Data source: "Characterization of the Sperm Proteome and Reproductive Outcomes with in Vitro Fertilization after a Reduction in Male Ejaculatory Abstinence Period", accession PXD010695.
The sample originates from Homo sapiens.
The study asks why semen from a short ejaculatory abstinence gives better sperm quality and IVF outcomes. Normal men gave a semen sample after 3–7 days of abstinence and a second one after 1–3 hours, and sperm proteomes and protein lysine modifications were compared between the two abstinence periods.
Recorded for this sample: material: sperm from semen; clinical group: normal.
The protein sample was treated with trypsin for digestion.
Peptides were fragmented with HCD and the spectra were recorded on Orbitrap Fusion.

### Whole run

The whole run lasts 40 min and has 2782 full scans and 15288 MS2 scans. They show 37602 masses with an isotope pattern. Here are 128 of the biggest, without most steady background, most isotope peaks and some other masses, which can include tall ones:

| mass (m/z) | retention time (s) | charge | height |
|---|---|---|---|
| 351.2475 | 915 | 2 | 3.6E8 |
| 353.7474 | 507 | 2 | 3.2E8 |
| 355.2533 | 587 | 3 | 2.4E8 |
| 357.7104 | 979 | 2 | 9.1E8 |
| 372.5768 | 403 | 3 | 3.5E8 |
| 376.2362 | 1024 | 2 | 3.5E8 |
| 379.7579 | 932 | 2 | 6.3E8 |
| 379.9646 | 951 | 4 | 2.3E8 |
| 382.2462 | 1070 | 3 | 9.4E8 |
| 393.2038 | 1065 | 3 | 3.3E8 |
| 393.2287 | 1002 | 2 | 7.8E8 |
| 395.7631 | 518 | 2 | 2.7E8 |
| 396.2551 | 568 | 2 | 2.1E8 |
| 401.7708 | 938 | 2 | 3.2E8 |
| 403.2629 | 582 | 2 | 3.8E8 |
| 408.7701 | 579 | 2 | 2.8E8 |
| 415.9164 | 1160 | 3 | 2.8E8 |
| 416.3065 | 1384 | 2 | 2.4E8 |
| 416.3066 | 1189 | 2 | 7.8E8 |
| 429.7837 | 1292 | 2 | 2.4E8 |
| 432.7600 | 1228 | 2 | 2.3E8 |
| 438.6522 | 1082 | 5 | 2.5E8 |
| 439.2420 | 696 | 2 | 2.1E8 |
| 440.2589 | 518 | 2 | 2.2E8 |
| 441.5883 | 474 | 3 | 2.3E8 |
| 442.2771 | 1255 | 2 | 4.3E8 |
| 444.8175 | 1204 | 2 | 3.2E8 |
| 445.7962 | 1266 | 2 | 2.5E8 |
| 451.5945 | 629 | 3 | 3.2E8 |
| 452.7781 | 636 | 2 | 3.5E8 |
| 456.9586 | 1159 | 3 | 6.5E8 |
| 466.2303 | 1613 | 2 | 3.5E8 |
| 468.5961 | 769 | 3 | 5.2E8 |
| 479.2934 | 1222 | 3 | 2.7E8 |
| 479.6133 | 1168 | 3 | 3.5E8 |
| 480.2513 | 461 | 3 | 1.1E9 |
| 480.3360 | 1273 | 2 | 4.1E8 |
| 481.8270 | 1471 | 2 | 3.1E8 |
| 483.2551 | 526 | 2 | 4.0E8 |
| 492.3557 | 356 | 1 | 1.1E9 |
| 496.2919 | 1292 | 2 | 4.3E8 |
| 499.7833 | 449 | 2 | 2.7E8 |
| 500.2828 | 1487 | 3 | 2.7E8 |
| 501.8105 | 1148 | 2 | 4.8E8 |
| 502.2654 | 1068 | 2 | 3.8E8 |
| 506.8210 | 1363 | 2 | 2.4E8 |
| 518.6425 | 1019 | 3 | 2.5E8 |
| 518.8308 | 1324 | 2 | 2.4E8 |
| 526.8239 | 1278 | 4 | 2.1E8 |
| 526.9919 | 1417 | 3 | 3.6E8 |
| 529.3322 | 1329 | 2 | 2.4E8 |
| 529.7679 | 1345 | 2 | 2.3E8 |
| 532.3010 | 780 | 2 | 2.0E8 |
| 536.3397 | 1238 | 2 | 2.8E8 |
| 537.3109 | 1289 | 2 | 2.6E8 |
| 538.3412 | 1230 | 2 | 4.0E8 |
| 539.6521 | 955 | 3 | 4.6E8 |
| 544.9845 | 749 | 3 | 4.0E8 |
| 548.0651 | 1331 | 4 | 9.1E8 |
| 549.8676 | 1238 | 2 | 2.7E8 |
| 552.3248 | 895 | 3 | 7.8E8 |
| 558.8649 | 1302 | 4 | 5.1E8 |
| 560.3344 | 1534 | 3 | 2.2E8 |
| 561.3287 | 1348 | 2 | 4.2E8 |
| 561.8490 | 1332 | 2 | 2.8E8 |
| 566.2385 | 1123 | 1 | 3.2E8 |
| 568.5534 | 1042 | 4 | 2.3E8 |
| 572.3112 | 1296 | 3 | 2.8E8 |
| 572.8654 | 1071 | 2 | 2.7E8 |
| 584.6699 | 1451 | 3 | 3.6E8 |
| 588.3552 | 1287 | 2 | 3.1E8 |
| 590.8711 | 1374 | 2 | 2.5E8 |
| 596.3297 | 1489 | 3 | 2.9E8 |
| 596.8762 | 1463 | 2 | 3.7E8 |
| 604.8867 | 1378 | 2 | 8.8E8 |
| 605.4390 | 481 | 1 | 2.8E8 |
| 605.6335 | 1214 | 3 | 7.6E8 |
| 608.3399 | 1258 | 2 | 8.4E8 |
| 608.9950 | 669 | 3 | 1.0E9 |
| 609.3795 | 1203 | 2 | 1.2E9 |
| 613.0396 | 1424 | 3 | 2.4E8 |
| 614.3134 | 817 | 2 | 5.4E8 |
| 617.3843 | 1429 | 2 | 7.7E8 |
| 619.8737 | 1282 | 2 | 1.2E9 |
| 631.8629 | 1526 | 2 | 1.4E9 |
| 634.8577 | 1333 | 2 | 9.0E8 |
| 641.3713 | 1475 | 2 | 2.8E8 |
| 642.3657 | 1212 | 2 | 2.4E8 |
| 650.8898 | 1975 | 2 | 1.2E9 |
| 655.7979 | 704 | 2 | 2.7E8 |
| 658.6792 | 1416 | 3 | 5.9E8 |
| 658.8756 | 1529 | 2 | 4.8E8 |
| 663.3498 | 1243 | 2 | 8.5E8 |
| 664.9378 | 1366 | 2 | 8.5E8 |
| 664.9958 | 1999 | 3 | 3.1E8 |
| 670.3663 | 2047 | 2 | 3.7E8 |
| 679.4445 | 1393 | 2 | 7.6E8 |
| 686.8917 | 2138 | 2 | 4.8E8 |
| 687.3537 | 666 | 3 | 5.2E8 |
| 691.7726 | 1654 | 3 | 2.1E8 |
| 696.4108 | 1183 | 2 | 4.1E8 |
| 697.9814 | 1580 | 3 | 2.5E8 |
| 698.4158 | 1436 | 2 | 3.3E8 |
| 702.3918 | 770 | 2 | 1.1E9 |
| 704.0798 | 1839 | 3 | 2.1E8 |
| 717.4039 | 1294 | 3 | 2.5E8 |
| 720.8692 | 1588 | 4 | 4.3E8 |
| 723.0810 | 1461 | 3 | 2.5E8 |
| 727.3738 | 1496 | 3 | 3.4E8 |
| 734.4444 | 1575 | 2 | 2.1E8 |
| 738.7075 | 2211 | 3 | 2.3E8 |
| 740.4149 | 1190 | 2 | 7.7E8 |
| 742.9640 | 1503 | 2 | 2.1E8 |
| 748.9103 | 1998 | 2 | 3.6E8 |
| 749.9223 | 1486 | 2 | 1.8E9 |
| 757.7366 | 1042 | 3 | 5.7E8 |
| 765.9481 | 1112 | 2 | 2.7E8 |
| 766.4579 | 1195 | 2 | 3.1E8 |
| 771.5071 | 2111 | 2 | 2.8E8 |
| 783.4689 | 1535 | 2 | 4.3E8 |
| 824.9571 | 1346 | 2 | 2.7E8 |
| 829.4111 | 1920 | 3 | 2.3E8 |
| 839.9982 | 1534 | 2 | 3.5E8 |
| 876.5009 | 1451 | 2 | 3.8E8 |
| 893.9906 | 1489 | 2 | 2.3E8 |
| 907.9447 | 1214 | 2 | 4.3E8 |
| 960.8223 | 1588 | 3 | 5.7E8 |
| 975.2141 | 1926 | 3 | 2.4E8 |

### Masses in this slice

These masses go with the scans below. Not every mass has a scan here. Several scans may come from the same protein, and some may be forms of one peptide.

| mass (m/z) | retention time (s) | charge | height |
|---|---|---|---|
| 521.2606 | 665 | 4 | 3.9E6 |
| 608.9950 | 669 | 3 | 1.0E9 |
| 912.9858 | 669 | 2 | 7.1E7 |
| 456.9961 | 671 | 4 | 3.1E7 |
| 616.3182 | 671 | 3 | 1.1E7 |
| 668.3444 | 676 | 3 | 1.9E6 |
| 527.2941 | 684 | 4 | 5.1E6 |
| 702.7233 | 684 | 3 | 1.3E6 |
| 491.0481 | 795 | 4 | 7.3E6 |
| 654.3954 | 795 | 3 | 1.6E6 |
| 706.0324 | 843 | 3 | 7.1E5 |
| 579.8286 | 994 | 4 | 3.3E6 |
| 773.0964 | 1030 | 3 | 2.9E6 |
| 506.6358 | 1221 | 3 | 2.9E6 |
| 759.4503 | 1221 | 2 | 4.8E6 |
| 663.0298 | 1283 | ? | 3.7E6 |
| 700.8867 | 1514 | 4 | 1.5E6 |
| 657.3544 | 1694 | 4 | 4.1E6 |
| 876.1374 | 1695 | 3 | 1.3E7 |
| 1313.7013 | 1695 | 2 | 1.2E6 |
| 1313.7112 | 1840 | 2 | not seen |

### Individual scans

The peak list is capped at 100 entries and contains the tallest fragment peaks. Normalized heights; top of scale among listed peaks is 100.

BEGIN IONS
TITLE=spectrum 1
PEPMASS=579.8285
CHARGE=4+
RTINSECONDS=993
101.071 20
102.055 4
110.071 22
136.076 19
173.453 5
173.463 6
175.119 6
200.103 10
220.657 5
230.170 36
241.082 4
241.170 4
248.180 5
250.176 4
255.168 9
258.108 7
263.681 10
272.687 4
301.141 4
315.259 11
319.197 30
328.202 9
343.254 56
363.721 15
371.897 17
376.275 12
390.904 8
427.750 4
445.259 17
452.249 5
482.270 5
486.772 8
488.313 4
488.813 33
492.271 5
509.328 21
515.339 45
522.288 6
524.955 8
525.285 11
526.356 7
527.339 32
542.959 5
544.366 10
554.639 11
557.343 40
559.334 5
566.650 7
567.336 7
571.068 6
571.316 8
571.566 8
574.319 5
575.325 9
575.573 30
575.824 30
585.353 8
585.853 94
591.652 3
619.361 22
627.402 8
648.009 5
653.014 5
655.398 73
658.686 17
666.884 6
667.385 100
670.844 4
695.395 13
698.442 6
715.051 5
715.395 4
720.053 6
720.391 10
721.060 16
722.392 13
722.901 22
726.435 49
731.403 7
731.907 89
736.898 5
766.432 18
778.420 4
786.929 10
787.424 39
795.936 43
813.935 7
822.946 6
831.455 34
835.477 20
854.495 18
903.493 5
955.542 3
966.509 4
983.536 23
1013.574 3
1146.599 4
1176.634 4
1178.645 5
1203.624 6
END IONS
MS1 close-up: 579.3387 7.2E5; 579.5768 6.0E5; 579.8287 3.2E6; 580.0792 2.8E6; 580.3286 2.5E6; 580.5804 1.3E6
Peak assignments:
y1 +K(tmt): 376.275
y3 +EN: 619.361
y4^2 +K(tmt): 488.813
y5^2 +H: 557.343
y5^3: 371.897
y6^2 +G: 585.853
y6^3: 390.904
y7^2 +Y: 667.385
y7^3: 445.259
y8^2 +E: 731.907
y9^2 +Q: 795.936
y10^2 +A: 831.455
y10^3: 554.639
y13^3 +PSQ: 658.686
b1 +(tmt)-I: 343.254
b3 +PS: 527.339
b4 +Q: 655.398
b5 +A: 726.435
b6 +Q: 854.495
b7 +E: 983.536
b8 +Y: 1146.599
b9 +G: 1203.624
b10^2 +H: 670.844
b11^3 +K(tmt): 566.650
y8-H2O^2: 722.901
y9-H2O^2: 786.929
y9-NH3^2: 787.424
y10-NH3^2: 822.946
b3-H2O: 509.328
b7-NH3: 966.509
a1: 315.259
a4: 627.402
a5: 698.442
a7: 955.542
parent-H2O^4: 575.325
parent-NH3^4: 575.573
QA internal: 200.103
QE internal: 258.108
immonium Q: 101.071
immonium E: 102.055
immonium H: 110.071
immonium Y: 136.076
cleaved tag: 230.170
parent-NH3^4 M+1: 575.824
Peptide candidates:
- (tmt)-IPSQAQEYGHK(tmt)ENK(tmt) (very high, 99%)
Protein: Semenogelin-2 (SEMG2, Q02383)
Another precursor seems to contribute: (tmt)-TVEYLHAQGVVHR (3+), giving y1 175.119, y5 567.336, y6 695.395, b4 722.392, y7 766.432, b5 835.477, y8 903.493

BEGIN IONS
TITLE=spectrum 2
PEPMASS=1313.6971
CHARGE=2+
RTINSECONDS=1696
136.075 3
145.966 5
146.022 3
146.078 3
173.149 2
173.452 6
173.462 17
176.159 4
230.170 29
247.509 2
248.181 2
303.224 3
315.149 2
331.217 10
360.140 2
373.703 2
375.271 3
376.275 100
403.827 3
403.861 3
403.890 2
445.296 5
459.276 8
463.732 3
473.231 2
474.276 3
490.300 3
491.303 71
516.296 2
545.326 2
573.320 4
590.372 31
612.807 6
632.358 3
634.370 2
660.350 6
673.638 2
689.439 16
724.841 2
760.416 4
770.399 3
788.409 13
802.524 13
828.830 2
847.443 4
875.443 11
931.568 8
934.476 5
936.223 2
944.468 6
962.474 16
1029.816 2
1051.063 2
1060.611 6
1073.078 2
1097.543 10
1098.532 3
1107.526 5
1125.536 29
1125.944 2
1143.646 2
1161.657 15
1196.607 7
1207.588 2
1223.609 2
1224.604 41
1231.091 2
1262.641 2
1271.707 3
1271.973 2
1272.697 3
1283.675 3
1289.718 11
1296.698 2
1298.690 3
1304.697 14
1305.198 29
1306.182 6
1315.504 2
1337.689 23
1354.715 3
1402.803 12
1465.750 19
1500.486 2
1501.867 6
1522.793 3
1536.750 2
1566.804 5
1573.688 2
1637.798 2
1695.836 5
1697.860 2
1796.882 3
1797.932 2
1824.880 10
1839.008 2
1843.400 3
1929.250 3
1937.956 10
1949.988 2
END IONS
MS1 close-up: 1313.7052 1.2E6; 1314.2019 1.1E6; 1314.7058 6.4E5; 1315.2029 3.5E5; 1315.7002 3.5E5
Peak assignments:
y1 +K(tmt): 376.275
y2 +N(deam): 491.303
y3 +V: 590.372
y4 +V: 689.439
y5 +L: 802.524
y6 +E: 931.568
y7 +E: 1060.611
y8 +T: 1161.657
y9 +Q: 1289.718
y10 +L: 1402.803
y11 +V: 1501.867
y14 +SSY: 1839.008
b1 +(tmt)-T: 331.217
b2 +Q: 459.276
b3 +G: 516.296
b4 +G: 573.320
b5 +S: 660.350
b6 +Q: 788.409
b7 +S: 875.443
b8 +S: 962.474
b9 +Y: 1125.536
b10 +V: 1224.604
b11 +L: 1337.689
b12 +Q: 1465.750
b13 +T: 1566.804
b14 +E: 1695.836
b15 +E: 1824.880
b16 +L: 1937.956
y2-NH3: 474.276
y8-H2O: 1143.646
y9-H2O: 1271.707
y9-NH3: 1272.697
b6-H2O: 770.399
b8-H2O: 944.468
b9-H2O: 1107.526
b10-NH3: 1207.588
a1: 303.224
a4: 545.326
a5: 632.358
a6: 760.416
a7: 847.443
a8: 934.476
a9: 1097.543
a10: 1196.607
a15: 1796.882
parent-H2O^2: 1304.697
parent-NH3^2: 1305.198
TEE internal: 360.140
immonium Y: 136.075
cleaved tag: 230.170
Peptide candidates:
- (tmt)-TQGGSQSSYVLQTEELVVN(deam)K(tmt) (very high, 99%)
Protein: Semenogelin-2 (SEMG2, Q02383)

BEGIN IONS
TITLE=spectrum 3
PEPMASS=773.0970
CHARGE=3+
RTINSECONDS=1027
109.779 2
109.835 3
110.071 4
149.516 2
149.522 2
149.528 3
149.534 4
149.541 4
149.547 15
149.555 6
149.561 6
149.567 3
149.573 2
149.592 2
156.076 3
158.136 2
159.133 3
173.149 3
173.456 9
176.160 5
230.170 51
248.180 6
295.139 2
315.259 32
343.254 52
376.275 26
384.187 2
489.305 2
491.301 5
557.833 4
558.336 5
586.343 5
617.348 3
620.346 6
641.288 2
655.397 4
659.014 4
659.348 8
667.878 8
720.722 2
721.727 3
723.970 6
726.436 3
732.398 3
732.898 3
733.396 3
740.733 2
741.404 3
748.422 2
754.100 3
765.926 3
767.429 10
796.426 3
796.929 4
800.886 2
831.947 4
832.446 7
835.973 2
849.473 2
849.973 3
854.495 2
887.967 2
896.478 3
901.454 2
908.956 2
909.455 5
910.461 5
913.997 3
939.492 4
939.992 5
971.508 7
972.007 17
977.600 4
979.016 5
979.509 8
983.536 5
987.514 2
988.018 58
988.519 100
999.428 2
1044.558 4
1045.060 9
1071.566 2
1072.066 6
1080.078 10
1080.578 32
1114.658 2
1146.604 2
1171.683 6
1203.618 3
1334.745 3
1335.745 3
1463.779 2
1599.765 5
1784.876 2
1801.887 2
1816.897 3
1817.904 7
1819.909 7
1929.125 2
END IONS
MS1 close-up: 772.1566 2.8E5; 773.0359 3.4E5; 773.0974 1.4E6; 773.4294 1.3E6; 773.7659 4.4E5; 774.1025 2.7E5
Relative to scan 1, the neutral mass is about 0.98 Da heavier. The peaks in common include that scan's b1, b4, b5, b6, b7, b8, b9 and y1. Shifted by that mass, divided by the ion's charge: that scan's y3 to 620.346, y4^2 to 489.305, y5^2 to 557.833, y6^2 to 586.343, y7^2 to 667.878.
Peak assignments:
y1 +K(tmt): 376.275
y2 +N(deam): 491.301
y3 +E: 620.346
y4 +K(tmt): 977.600
y4^2: 489.305
y5 +H: 1114.658
y5^2: 557.833
y6 +G: 1171.683
y6^2: 586.343
y7 +Y: 1334.745
y7^2: 667.878
y8 +E: 1463.779
y8^2: 732.398
y9^2 +Q: 796.426
y10^2 +A: 831.947
y12^2 +SQ: 939.492
y13^2 +P: 988.018
y13^3: 659.014
b1 +(tmt)-I: 343.254
b4 +PSQ: 655.397
b5 +A: 726.436
b6 +Q: 854.495
b7 +E: 983.536
b8 +Y: 1146.604
b9 +G: 1203.618
b11^2 +HK(tmt): 849.473
b12^2 +E: 913.997
b13^2 +N(deam): 971.508
y13-H2O^2: 979.016
y13-NH3^2: 979.509
a1: 315.259
PSQA internal: 384.187
PSQAQE internal: 641.288
immonium H: 110.071
cleaved tag: 230.170
y13^3 M+1: 659.348
y8^2 M+1: 732.898
y8^2 M+2: 733.396
y9^2 M+1: 796.929
y10^2 M+1: 832.446
b11^2 M+1: 849.973
y12^2 M+1: 939.992
y13^2 M+1: 988.519
y7 M+1: 1335.745
Peptide candidates:
- (tmt)-IPSQAQEYGHK(tmt)EN(deam)K(tmt) (very high, 99%)
Protein: Semenogelin-2 (SEMG2, Q02383)

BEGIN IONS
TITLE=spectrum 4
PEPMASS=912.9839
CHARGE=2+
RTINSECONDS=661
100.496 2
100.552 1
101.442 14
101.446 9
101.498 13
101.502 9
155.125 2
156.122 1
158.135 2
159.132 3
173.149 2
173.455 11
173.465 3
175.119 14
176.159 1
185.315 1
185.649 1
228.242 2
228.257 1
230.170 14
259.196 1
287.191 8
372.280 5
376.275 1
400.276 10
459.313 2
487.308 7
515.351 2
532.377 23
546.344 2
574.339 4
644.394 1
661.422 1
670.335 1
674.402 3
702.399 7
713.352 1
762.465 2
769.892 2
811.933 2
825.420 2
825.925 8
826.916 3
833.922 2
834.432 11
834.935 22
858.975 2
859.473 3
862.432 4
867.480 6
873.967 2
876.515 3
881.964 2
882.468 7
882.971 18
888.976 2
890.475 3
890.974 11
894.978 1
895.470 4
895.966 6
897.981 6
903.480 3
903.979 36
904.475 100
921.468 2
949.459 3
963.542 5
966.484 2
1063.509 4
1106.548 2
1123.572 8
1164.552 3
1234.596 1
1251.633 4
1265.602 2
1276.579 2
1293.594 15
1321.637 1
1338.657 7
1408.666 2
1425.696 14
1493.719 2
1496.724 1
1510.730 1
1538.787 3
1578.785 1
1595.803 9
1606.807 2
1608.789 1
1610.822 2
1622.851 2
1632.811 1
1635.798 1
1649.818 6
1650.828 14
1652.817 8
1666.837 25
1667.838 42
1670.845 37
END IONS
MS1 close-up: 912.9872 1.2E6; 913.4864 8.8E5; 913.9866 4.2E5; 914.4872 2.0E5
Peak assignments:
y1 +R: 175.119
y2 +K(tmt): 532.377
y3 +E: 661.422
y4 +T: 762.465
y5 +N: 876.515
y6 +S: 963.542
y7 +C(cam): 1123.572
y8 +Q: 1251.633
y9 +S: 1338.657
y10 +S: 1425.696
y10^2: 713.352
y11 +L: 1538.787
y11^2: 769.892
b1 +(tmt)-G: 287.191
b2 +L: 400.276
b3 +S: 487.308
b4 +S: 574.339
b5 +Q: 702.399
b6 +C(cam): 862.432
b7 +S: 949.459
b8 +N: 1063.509
b9 +T: 1164.552
b10 +E: 1293.594
b11^2 +K(tmt): 825.925
y2-NH3: 515.351
y3-NH3: 644.394
y5-NH3: 859.473
y7-NH3: 1106.548
y8-NH3: 1234.596
y9-NH3: 1321.637
y10-NH3: 1408.666
b10-NH3: 1276.579
a1: 259.196
a2: 372.280
a3: 459.313
a4: 546.344
a5: 674.402
a6: 834.432
a7: 921.468
a10: 1265.602
parent-H2O^2: 903.979
parent-NH3^2: 904.475
cleaved tag: 230.170
Peptide candidates:
- (tmt)-GLSSQC(cam)SNTEK(tmt)R (very high, 99%)
Protein: Semenogelin-2 (SEMG2, Q02383)

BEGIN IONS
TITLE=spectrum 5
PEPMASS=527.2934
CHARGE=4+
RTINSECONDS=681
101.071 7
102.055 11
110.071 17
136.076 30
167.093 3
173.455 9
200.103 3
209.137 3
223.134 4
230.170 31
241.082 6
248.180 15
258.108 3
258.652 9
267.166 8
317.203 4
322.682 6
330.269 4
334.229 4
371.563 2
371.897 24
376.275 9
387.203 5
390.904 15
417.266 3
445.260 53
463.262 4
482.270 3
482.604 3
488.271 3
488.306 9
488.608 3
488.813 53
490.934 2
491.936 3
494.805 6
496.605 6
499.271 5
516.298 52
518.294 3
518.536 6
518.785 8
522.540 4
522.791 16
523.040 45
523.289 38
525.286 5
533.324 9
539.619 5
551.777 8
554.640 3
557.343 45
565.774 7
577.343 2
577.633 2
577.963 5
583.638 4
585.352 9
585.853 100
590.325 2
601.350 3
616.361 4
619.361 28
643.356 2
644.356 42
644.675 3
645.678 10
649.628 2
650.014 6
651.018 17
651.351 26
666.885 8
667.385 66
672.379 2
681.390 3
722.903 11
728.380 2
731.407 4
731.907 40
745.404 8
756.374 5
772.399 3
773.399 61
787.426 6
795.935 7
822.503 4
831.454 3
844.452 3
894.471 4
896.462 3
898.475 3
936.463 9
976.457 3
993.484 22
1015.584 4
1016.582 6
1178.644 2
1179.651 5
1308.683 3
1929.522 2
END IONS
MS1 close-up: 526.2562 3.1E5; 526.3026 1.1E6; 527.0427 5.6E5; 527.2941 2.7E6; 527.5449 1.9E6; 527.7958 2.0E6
Relative to scan 1, the neutral mass is about 210.14 Da lighter. Shared peaks include scan 1's y5^3, y6^2, y6^3, y7^2, y8^2, y9^2, y10^2 and y10^3. Shifted by that mass: that scan's b3 to 317.203 (b1 here), b4 to 445.260 (b2 here), b5 to 516.298 (b3 here), b6 to 644.356 (b4 here), b7 to 773.399 (b5 here).
Peak assignments:
y1 +K(tmt): 376.275
y3 +EN: 619.361
y4^2 +K(tmt): 488.813
y5^2 +H: 557.343
y5^3: 371.897
y6^2 +G: 585.853
y6^3: 390.904
y7^2 +Y: 667.385
y8^2 +E: 731.907
y8^3: 488.271
y9^2 +Q: 795.935
y10^2 +A: 831.454
y10^3: 554.640
b1 +(tmt)-S: 317.203
b2 +Q: 445.260
b3 +A: 516.298
b4 +Q: 644.356
b5 +E: 773.399
b6 +Y: 936.463
b7 +G: 993.484
b8^2 +H: 565.774
b9^3 +K(tmt): 496.605
b10^3 +E: 539.619
b11^3 +N: 577.633
y3-H2O: 601.350
y6-NH3^2: 577.343
y8-H2O^2: 722.903
y9-NH3^2: 787.426
b3-NH3: 499.271
b5-NH3: 756.374
b7-NH3: 976.457
a2: 417.266
a3: 488.306
a4: 616.361
a5: 745.404
parent-H2O^4: 522.791
parent-NH3^4: 523.040
QA internal: 200.103
QE internal: 258.108
GHK(tmt)E internal: 681.390
immonium Q: 101.071
immonium E: 102.055
immonium H: 110.071
immonium Y: 136.076
cleaved tag: 230.170
y8^3 M+1: 488.608
parent-NH3^4 M+1: 523.289
Peptide candidates:
- (tmt)-SQAQEYGHK(tmt)ENK(tmt) (very high, 99%)
Protein: Semenogelin-2 (SEMG2, Q02383)

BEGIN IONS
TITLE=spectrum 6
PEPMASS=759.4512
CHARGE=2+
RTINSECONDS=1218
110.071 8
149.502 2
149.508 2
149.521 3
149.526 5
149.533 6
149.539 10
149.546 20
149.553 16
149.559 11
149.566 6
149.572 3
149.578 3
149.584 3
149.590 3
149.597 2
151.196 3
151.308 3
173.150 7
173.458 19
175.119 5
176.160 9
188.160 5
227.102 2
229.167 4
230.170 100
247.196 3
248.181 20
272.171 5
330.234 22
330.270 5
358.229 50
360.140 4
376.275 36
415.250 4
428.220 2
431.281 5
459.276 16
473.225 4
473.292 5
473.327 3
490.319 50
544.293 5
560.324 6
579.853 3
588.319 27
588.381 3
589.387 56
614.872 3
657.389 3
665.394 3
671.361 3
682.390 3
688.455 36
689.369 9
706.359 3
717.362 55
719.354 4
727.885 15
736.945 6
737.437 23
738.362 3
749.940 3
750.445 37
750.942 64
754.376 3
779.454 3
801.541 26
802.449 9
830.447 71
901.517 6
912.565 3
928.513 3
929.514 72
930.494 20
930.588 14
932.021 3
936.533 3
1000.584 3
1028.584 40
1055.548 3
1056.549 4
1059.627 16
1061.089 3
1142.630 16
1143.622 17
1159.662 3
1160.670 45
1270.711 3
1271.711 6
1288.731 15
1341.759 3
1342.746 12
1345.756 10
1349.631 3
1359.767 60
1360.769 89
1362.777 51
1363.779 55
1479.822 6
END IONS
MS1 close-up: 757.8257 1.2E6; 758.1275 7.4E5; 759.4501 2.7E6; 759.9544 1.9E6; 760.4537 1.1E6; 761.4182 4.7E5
Peak assignments:
y1 +K(tmt): 376.275
y2 +N: 490.319
y3 +V: 589.387
y4 +V: 688.455
y5 +L: 801.541
y6 +E: 930.588
y7 +E: 1059.627
y8 +T: 1160.670
b1 +(tmt)-Q: 358.229
b2 +T: 459.276
b3 +E: 588.319
b4 +E: 717.362
b5 +L: 830.447
b6 +V: 929.514
b7 +V: 1028.584
b8 +N: 1142.630
y2-NH3: 473.292
y6-H2O: 912.565
a1: 330.234
a2: 431.281
a3: 560.324
a4: 689.369
a5: 802.449
a6: 901.517
a7: 1000.584
parent-H2O^2: 750.445
parent-NH3^2: 750.942
TEE internal: 360.140
TEEL internal: 473.225
cleaved tag: 230.170
Peptide candidates:
- (tmt)-QTEELVVNK(tmt) (very high, 99%)
Protein: Semenogelin-2 (SEMG2, Q02383)

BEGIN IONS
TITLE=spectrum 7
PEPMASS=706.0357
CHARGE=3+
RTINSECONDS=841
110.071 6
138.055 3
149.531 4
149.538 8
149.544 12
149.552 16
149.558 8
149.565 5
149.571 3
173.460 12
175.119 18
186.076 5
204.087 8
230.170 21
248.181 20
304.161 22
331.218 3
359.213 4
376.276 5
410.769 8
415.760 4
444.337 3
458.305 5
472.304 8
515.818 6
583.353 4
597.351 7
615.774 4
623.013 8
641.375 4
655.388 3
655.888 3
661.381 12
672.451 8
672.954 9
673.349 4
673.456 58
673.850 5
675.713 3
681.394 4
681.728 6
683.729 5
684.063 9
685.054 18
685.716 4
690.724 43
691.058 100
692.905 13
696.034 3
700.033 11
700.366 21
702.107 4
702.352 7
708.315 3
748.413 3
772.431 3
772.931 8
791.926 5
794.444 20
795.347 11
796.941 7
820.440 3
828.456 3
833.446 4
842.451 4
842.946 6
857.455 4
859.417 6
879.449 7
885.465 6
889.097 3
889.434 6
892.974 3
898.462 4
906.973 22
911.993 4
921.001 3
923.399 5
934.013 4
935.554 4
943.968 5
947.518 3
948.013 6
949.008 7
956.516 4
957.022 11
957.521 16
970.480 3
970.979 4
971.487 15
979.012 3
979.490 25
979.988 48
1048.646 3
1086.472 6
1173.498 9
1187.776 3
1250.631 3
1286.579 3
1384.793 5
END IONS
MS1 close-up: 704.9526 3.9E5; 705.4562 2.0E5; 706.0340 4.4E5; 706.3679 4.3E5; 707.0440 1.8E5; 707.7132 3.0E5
Peak assignments:
y1 +R: 175.119
y2 +E: 304.161
y6: 708.315
y7 +S: 795.347
y8 +Q: 923.399
y9 +Y: 1086.472
y10 +S: 1173.498
y11 +I: 1286.579
y13^2 +NK(tmt): 879.449
b1 +(tmt)-E: 359.213
b3^2 +NK(tmt): 415.760
b4^2 +I: 472.304
b5^2 +S: 515.818
b6^2 +Y: 597.351
b7^2 +Q: 661.381
b9^2 +SS: 748.413
b10^2 +S: 791.926
b11^2 +T: 842.451
b12^2 +E: 906.973
b13^2 +E: 971.487
b11-H2O^2: 833.446
b12-NH3^2: 898.462
a1: 331.218
parent-H2O^3: 700.033
parent-NH3^3: 700.366
cleaved tag: 230.170
b11^2 M+1: 842.946
Peptide candidates:
- (tmt)-ENK(tmt)ISYQSSSTEER (very high, 99%)
Protein: Semenogelin-2 (SEMG2, Q02383)

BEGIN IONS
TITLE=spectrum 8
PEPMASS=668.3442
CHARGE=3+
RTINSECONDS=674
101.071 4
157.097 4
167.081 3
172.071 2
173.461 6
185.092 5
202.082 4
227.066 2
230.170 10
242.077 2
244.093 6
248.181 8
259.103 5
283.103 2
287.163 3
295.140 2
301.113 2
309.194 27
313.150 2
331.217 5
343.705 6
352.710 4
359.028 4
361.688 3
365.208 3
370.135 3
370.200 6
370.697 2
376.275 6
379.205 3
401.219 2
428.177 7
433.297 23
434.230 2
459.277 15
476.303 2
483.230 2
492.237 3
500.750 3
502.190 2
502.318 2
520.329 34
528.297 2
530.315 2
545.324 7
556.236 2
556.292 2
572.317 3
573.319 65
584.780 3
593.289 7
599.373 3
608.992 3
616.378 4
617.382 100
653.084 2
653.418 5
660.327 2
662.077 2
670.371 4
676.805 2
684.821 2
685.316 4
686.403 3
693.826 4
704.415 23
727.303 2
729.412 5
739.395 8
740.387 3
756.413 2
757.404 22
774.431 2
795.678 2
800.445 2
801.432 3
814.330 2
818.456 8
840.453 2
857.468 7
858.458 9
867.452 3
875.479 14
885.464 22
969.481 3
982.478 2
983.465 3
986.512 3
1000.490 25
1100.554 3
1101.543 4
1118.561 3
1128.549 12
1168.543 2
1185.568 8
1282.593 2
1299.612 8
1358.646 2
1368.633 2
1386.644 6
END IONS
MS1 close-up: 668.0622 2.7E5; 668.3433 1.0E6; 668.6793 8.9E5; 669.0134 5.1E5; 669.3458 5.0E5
Peak assignments:
y1 +K(tmt): 376.275
y2 +G: 433.297
y3 +S: 520.329
y4 +P: 617.382
y4^2: 309.194
y5 +S: 704.415
y5^2: 352.710
y6 +N: 818.456
y7 +G: 875.479
y9 +DQ: 1118.561
b1 +(tmt)-T: 331.217
b2 +Q: 459.277
b3 +N: 573.319
b4 +P: 670.371
b5 +S: 757.404
b6 +Q: 885.464
b7 +D: 1000.490
b8 +Q: 1128.549
b9 +G: 1185.568
b10 +N: 1299.612
b11 +S: 1386.644
y3-H2O: 502.318
y4-H2O: 599.373
y5-H2O: 686.403
y5-H2O^2: 343.705
y6-H2O: 800.445
y6-NH3: 801.432
y6-NH3^2: 401.219
y7-H2O: 857.468
y7-NH3: 858.458
y8-NH3: 986.512
y9-H2O: 1100.554
y9-NH3: 1101.543
b3-NH3: 556.292
b5-H2O: 739.395
b6-H2O: 867.452
b7-H2O: 982.478
b7-NH3: 983.465
b9-NH3: 1168.543
b10-NH3: 1282.593
b11-H2O: 1368.633
a3: 545.324
a5: 729.412
a11: 1358.646
PS-CO internal: 157.097
PS-H2O internal: 167.081
GN internal: 172.071
PS internal: 185.092
NS internal: 202.082
QD internal: 244.093
GNS internal: 259.103
PSQ-H2O internal: 295.140
DQG internal: 301.113
PSQ internal: 313.150
PSQD internal: 428.177
PSQDQ internal: 556.236
immonium Q: 101.071
cleaved tag: 230.170
Peptide candidates:
- (tmt)-TQNPSQDQGNSPSGK(tmt) (very high, 99%)
Protein: Semenogelin-2 (SEMG2, Q02383) (or a close relative)

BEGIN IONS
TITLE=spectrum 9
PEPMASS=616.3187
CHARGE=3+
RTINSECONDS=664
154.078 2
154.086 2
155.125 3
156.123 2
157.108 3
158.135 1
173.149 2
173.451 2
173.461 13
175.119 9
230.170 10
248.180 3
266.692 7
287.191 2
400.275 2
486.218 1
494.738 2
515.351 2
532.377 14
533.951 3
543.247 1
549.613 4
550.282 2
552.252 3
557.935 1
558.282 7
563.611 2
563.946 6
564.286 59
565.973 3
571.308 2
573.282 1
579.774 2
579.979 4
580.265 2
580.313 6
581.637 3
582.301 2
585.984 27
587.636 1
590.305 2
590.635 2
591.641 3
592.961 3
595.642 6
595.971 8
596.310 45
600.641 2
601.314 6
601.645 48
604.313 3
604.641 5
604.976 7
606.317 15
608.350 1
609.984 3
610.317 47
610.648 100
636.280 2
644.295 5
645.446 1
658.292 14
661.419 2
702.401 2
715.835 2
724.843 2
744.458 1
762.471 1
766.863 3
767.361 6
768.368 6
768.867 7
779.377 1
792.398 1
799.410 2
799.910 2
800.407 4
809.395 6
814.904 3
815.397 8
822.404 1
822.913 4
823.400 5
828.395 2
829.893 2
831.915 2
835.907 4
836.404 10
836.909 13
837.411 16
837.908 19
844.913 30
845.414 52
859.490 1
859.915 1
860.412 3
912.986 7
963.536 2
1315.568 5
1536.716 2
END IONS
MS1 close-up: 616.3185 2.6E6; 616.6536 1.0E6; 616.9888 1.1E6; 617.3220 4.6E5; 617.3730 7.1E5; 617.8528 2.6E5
Peak assignments: -
Peptide candidates: no peptide assigned

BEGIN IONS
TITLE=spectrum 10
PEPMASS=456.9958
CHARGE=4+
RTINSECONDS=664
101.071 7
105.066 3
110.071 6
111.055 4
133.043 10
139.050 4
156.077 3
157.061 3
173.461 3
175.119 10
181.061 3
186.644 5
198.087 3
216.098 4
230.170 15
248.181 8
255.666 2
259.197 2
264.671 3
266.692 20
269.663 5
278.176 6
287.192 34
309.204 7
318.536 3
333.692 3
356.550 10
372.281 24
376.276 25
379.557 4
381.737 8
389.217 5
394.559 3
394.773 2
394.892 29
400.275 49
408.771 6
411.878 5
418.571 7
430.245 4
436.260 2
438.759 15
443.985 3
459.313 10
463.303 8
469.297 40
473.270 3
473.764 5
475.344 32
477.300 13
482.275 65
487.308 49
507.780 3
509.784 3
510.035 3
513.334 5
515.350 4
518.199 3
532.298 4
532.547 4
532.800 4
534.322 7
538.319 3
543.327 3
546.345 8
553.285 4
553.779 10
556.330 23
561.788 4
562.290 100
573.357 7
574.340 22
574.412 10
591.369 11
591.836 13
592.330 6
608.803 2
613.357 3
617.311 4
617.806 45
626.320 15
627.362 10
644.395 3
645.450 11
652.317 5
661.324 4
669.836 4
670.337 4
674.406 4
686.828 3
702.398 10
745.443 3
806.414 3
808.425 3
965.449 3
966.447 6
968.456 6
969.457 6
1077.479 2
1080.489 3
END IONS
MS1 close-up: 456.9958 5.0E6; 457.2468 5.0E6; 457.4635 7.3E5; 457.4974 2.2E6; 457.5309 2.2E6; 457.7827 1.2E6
The same neutral mass as scan 4, in a different charge state and at about the same time. Shared peaks include scan 4's b1, b2, b3, b4, b5 and y1.
Peak assignments:
y1 +R: 175.119
y2^2 +K(tmt): 266.692
y4^2 +TE: 381.737
y5^2 +N: 438.759
y6^2 +S: 482.275
y7^2 +C(cam): 562.290
y8^2 +Q: 626.320
y9^2 +S: 669.836
b1 +(tmt)-G: 287.192
b2 +L: 400.275
b3 +S: 487.308
b4 +S: 574.340
b5 +Q: 702.398
y2-NH3: 515.350
y3-NH3: 644.395
y4-NH3: 745.443
y5-NH3^2: 430.245
y6-H2O^2: 473.270
y6-NH3^2: 473.764
y7-H2O^2: 553.285
y7-NH3^2: 553.779
y8-H2O^2: 617.311
y8-NH3^2: 617.806
y9-NH3^2: 661.324
b3-H2O: 469.297
b4-H2O: 556.330
a1: 259.197
a2: 372.281
a3: 459.313
a4: 546.345
a5: 674.406
SQ-H2O internal: 198.087
SQ internal: 216.098
immonium Q: 101.071
immonium C(cam): 133.043
cleaved tag: 230.170
y9^2 M+1: 670.337
Peptide candidates:
- (tmt)-GLSSQC(cam)SNTEK(tmt)R (very high, 99%)
Protein: Semenogelin-2 (SEMG2, Q02383)

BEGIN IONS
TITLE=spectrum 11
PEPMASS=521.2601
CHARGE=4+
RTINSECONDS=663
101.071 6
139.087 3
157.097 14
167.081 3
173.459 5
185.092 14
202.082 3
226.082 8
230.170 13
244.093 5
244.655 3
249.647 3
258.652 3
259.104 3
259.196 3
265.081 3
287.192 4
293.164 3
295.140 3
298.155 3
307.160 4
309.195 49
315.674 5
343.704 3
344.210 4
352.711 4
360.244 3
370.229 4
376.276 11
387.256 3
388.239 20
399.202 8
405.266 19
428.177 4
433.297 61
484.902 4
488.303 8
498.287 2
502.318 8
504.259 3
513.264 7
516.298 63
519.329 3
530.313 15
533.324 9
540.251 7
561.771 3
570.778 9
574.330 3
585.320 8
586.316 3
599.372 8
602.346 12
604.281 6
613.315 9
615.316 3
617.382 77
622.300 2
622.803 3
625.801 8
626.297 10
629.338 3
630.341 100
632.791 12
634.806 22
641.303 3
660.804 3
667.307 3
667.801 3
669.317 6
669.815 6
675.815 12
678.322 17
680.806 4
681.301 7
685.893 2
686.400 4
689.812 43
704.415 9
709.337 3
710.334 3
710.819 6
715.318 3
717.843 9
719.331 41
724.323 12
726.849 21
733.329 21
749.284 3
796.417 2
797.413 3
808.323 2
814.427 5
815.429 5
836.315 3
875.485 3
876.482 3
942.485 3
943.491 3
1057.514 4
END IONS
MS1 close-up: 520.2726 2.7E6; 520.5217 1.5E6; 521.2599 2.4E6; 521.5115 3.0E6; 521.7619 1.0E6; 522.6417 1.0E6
Peak assignments: -
Peptide candidates: unknown

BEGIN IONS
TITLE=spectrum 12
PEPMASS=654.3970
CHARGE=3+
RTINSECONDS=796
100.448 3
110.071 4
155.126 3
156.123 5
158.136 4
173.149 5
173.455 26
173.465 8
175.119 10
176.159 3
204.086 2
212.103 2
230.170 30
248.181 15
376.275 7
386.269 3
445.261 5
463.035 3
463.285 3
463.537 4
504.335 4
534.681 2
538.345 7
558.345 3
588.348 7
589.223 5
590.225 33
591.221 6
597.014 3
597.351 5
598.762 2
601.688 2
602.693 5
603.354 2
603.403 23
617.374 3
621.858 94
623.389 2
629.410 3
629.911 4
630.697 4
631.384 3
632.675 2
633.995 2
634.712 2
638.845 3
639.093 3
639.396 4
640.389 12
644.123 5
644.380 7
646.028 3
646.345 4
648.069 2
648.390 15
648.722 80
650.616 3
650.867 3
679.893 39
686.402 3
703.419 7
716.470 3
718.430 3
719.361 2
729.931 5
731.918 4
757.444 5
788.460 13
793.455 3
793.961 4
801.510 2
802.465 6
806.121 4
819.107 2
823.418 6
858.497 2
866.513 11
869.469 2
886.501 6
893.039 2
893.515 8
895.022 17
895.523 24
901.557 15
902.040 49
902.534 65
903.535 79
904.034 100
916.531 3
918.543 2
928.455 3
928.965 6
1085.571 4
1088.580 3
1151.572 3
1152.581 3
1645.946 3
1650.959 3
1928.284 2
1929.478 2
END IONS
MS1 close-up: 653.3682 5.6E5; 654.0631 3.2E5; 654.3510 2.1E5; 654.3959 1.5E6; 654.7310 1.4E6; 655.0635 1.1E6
Peak assignments:
y1 +K(tmt): 376.275
y2 +Q: 504.335
y3 +V: 603.403
y4 +D: 718.430
y5^2 +K(tmt): 538.345
y7^2 +GE: 631.384
y9^2 +NS: 731.918
y10^2 +L: 788.460
b1 +(tmt)-R: 386.269
b5: 757.444
b6 +E: 886.501
b8^2 +K(tmt)D: 679.893
b10^2 +VQ: 793.455
b6-NH3: 869.469
a6: 858.497
parent-H2O^3: 648.390
parent-NH3^3: 648.722
cleaved tag: 230.170
b10^2 M+1: 793.961
Peptide candidates:
- (tmt)-RLNSGEK(tmt)DVQK(tmt) (very high, 99%)
Protein: Semenogelin-2 (SEMG2, Q02383)

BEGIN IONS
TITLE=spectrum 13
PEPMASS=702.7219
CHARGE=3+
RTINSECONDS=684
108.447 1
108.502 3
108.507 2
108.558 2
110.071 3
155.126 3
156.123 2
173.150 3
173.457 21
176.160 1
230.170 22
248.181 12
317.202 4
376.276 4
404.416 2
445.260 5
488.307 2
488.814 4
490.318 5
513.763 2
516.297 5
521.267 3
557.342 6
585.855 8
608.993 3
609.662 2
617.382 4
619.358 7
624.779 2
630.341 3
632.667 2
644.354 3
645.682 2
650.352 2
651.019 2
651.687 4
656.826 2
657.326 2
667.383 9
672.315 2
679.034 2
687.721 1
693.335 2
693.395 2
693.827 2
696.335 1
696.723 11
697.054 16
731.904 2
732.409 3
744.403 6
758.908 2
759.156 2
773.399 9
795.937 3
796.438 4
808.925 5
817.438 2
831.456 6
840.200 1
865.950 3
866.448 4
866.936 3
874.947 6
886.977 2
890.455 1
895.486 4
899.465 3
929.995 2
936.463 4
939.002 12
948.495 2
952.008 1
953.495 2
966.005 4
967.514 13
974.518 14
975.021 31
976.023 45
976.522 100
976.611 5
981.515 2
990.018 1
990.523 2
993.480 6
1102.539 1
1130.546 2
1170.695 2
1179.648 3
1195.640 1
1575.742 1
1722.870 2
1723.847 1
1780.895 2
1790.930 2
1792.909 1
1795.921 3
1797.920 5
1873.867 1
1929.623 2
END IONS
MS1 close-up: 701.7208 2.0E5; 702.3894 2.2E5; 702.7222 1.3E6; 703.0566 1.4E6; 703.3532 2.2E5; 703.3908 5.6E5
The same neutral mass as scan 5, at another charge and at about the same time. Shared peaks include that scan's y3, y4^2, y5^2, y6^2, y7^2, y8^2, y9^2 and y10^2.
Peak assignments:
y1 +K(tmt): 376.276
y2 +N: 490.318
y3 +E: 619.358
y4 +K(tmt): 976.611
y4^2: 488.814
y5^2 +H: 557.342
y6 +G: 1170.695
y6^2: 585.855
y7^2 +Y: 667.383
y8^2 +E: 731.904
y9^2 +Q: 795.937
y10^2 +A: 831.456
y11^2 +Q: 895.486
b1 +(tmt)-S: 317.202
b2 +Q: 445.260
b3 +A: 516.297
b4 +Q: 644.354
b5 +E: 773.399
b6 +Y: 936.463
b7 +G: 993.480
b8 +H: 1130.546
b9^2 +K(tmt): 744.403
b10^2 +E: 808.925
b11^2 +N: 865.950
y11-NH3^2: 886.977
a3: 488.307
parent-H2O^3: 696.723
parent-NH3^3: 697.054
immonium H: 110.071
cleaved tag: 230.170
y8^2 M+1: 732.409
y9^2 M+1: 796.438
b11^2 M+1: 866.448
Peptide candidates:
- (tmt)-SQAQEYGHK(tmt)ENK(tmt) (very high, 99%)
Protein: Semenogelin-2 (SEMG2, Q02383)

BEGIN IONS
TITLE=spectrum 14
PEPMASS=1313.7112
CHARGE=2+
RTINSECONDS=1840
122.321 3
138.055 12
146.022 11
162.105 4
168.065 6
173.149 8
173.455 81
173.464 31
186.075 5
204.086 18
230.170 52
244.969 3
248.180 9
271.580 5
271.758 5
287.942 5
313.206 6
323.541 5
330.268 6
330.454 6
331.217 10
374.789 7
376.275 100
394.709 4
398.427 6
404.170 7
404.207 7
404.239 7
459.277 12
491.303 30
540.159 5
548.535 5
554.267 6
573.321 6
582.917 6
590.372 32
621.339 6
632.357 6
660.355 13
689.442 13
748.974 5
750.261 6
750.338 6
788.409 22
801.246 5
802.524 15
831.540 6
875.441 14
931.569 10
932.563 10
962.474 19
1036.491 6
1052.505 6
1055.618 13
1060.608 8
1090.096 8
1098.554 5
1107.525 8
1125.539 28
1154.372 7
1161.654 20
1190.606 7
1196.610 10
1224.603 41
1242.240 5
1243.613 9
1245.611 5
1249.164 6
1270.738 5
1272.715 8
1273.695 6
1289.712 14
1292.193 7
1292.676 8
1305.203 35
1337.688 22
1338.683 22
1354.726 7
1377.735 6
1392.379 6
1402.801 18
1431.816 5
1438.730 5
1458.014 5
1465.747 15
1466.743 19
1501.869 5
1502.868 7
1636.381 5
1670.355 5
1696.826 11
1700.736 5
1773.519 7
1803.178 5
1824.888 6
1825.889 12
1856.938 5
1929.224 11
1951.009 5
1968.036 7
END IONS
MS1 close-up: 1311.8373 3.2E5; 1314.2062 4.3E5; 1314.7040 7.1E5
Same precursor as scan 2, but 2 min later. Recurring here: that scan's y4, y5, y6, y7, y8, y9, y10 and y11.
Peak assignments:
y1 +K(tmt): 376.275
y2 +N(deam): 491.303
y3 +V: 590.372
y4 +V: 689.442
y5 +L: 802.524
y6 +E: 931.569
y7 +E: 1060.608
y8 +T: 1161.654
y9 +Q: 1289.712
y10 +L: 1402.801
y11 +V: 1501.869
b1 +(tmt)-T: 331.217
b2 +Q: 459.277
b4 +GG: 573.321
b5 +S: 660.355
b6 +Q: 788.409
b7 +S: 875.441
b8 +S: 962.474
b9 +Y: 1125.539
b10 +V: 1224.603
b11 +L: 1337.688
b12 +Q: 1465.747
b15 +TEE: 1824.888
b9-H2O: 1107.525
a5: 632.357
a10: 1196.610
cleaved tag: 230.170
b11 M+1: 1338.683
b12 M+1: 1466.743
y11 M+1: 1502.868
b15 M+1: 1825.889
Peptide candidates:
- (tmt)-TQGGSQSSYVLQTEELVVN(deam)K(tmt) (very high, 99%)
Protein: Semenogelin-2 (SEMG2, Q02383)

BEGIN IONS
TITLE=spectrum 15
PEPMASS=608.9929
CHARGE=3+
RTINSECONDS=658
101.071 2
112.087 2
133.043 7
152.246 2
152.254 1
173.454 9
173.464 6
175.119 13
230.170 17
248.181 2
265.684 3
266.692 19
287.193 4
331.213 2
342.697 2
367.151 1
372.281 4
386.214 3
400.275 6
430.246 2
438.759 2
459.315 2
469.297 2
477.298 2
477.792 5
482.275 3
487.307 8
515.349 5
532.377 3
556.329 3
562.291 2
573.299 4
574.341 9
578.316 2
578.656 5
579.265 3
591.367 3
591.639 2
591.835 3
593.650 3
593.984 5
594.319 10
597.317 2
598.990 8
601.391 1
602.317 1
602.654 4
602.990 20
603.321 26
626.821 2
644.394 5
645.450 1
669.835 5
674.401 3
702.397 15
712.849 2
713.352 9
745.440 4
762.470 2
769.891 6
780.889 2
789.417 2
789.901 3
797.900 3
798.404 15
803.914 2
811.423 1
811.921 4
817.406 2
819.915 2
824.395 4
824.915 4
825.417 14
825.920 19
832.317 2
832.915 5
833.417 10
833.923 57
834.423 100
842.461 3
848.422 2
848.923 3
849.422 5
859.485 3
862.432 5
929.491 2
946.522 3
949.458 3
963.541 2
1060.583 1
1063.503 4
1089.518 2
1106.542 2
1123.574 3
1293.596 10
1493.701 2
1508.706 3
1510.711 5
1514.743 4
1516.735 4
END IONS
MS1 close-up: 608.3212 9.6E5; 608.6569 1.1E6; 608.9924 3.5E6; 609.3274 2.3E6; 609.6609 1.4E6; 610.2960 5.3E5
Same neutral mass as scan 10, in a different charge state and at about the same time. The peaks in common include scan 10's b4, b5, y1, y2^2, y5^2, y6^2, y7^2 and y9^2.
Peak assignments:
y1 +R: 175.119
y2 +K(tmt): 532.377
y2^2: 266.692
y3^2 +E: 331.213
y4 +T: 762.470
y5^2 +N: 438.759
y6 +S: 963.541
y6^2: 482.275
y7 +C(cam): 1123.574
y7^2: 562.291
y9^2 +SQ: 669.835
y10^2 +S: 713.352
y11^2 +L: 769.891
b1 +(tmt)-G: 287.193
b2 +L: 400.275
b3 +S: 487.307
b4 +S: 574.341
b5 +Q: 702.397
b6 +C(cam): 862.432
b7 +S: 949.458
b8 +N: 1063.503
b10 +TE: 1293.596
y2-NH3: 515.349
y3-NH3: 644.394
y4-NH3: 745.440
y5-NH3: 859.485
y5-NH3^2: 430.246
y6-NH3: 946.522
y7-NH3: 1106.542
b3-H2O: 469.297
b4-H2O: 556.329
a2: 372.281
a3: 459.315
a5: 674.401
parent-H2O^3: 602.990
parent-NH3^3: 603.321
immonium Q: 101.071
immonium R-NH3: 112.087
immonium C(cam): 133.043
cleaved tag: 230.170
Peptide candidates:
- (tmt)-GLSSQC(cam)SNTEK(tmt)R (very high, 99%)
Protein: Semenogelin-2 (SEMG2, Q02383)

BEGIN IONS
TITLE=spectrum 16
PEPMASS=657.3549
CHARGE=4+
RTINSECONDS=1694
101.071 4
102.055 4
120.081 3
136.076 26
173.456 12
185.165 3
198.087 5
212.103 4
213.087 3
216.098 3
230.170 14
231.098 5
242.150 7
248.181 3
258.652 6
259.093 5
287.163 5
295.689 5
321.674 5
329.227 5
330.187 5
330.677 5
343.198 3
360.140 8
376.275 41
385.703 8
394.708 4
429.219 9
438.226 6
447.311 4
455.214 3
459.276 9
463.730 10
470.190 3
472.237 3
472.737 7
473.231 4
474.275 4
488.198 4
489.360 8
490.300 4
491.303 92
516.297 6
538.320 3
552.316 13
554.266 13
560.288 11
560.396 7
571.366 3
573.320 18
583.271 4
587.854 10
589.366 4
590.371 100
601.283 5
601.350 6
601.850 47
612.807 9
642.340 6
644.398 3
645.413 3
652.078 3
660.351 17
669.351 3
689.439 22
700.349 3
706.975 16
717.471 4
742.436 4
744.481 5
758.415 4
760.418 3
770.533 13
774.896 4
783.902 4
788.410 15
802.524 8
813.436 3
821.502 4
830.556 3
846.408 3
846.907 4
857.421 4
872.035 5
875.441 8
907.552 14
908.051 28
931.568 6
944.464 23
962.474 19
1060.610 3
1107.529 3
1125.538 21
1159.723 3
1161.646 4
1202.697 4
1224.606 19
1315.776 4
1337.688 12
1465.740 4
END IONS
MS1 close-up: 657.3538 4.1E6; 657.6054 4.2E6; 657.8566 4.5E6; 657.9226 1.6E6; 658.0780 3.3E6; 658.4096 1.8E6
The same neutral mass as scan 2, at another charge and at about the same time. Recurring here: that scan's y1, y2, y3, y4, y5, y6, y7 and y8.
Peak assignments:
y1 +K(tmt): 376.275
y2 +N(deam): 491.303
y3 +V: 590.371
y3^2: 295.689
y4 +V: 689.439
y5 +L: 802.524
y6 +E: 931.568
y7 +E: 1060.610
y8 +T: 1161.646
b2 +(tmt)-TQ: 459.276
b3 +G: 516.297
b4 +G: 573.320
b5 +S: 660.351
b6 +Q: 788.410
b7 +S: 875.441
b8 +S: 962.474
b9 +Y: 1125.538
b10 +V: 1224.606
b11 +L: 1337.688
b12 +Q: 1465.740
y2-NH3: 474.275
y11-H2O^2: 742.436
b5-H2O: 642.340
b8-H2O: 944.464
b9-H2O: 1107.529
a6: 760.418
SQ-H2O internal: 198.087
TE-H2O internal: 213.087
SQ internal: 216.098
TE internal: 231.098
LQ internal: 242.150
EE internal: 259.093
LQT internal: 343.198
TEE internal: 360.140
LQTE internal: 472.237
QTEE internal: 488.198
immonium Q: 101.071
immonium E: 102.055
immonium Y: 136.076
cleaved tag: 230.170
Peptide candidates:
- (tmt)-TQGGSQSSYVLQTEELVVN(deam)K(tmt) (very high, 99%)
Protein: Semenogelin-2 (SEMG2, Q02383)

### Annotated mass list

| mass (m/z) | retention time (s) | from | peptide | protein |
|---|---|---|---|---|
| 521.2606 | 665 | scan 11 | unassigned | - |
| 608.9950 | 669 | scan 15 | (tmt)-GLSSQC(cam)SNTEK(tmt)R | SEMG2 |
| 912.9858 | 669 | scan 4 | (tmt)-GLSSQC(cam)SNTEK(tmt)R | SEMG2 |
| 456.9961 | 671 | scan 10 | (tmt)-GLSSQC(cam)SNTEK(tmt)R | SEMG2 |
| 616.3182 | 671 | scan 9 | unassigned | - |
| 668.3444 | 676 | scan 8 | (tmt)-TQNPSQDQGNSPSGK(tmt) | SEMG2 (or a close relative) |
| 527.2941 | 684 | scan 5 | (tmt)-SQAQEYGHK(tmt)ENK(tmt) | SEMG2 |
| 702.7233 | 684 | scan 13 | (tmt)-SQAQEYGHK(tmt)ENK(tmt) | SEMG2 |
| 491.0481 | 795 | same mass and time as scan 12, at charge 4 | (tmt)-RLNSGEK(tmt)DVQK(tmt) | SEMG2 |
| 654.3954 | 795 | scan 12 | (tmt)-RLNSGEK(tmt)DVQK(tmt) | SEMG2 |
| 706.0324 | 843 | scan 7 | (tmt)-ENK(tmt)ISYQSSSTEER | SEMG2 |
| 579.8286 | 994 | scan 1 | (tmt)-IPSQAQEYGHK(tmt)ENK(tmt) | SEMG2 |
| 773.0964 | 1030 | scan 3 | (tmt)-IPSQAQEYGHK(tmt)EN(deam)K(tmt) | SEMG2 |
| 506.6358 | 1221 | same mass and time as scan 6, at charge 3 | (tmt)-QTEELVVNK(tmt) | SEMG2 |
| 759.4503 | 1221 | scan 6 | (tmt)-QTEELVVNK(tmt) | SEMG2 |
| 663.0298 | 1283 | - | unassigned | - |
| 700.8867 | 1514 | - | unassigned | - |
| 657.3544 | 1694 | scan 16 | (tmt)-TQGGSQSSYVLQTEELVVN(deam)K(tmt) | SEMG2 |
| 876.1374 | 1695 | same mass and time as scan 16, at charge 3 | (tmt)-TQGGSQSSYVLQTEELVVN(deam)K(tmt) | SEMG2 |
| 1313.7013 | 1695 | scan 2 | (tmt)-TQGGSQSSYVLQTEELVVN(deam)K(tmt) | SEMG2 |
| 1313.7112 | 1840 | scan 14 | (tmt)-TQGGSQSSYVLQTEELVVN(deam)K(tmt) | SEMG2 |

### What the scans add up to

- Scans 1, 2, 3, 4, 5, 6, 7, 8, 10, 12, 13, 14, 15 and 16: 8 peptides of Semenogelin-2 (SEMG2, Q02383). These scans cover residues 139-165, 186-205, 343-356, 392-405 and 417-427 of its 582 residues. 1 of the peptides could also come from a close relative.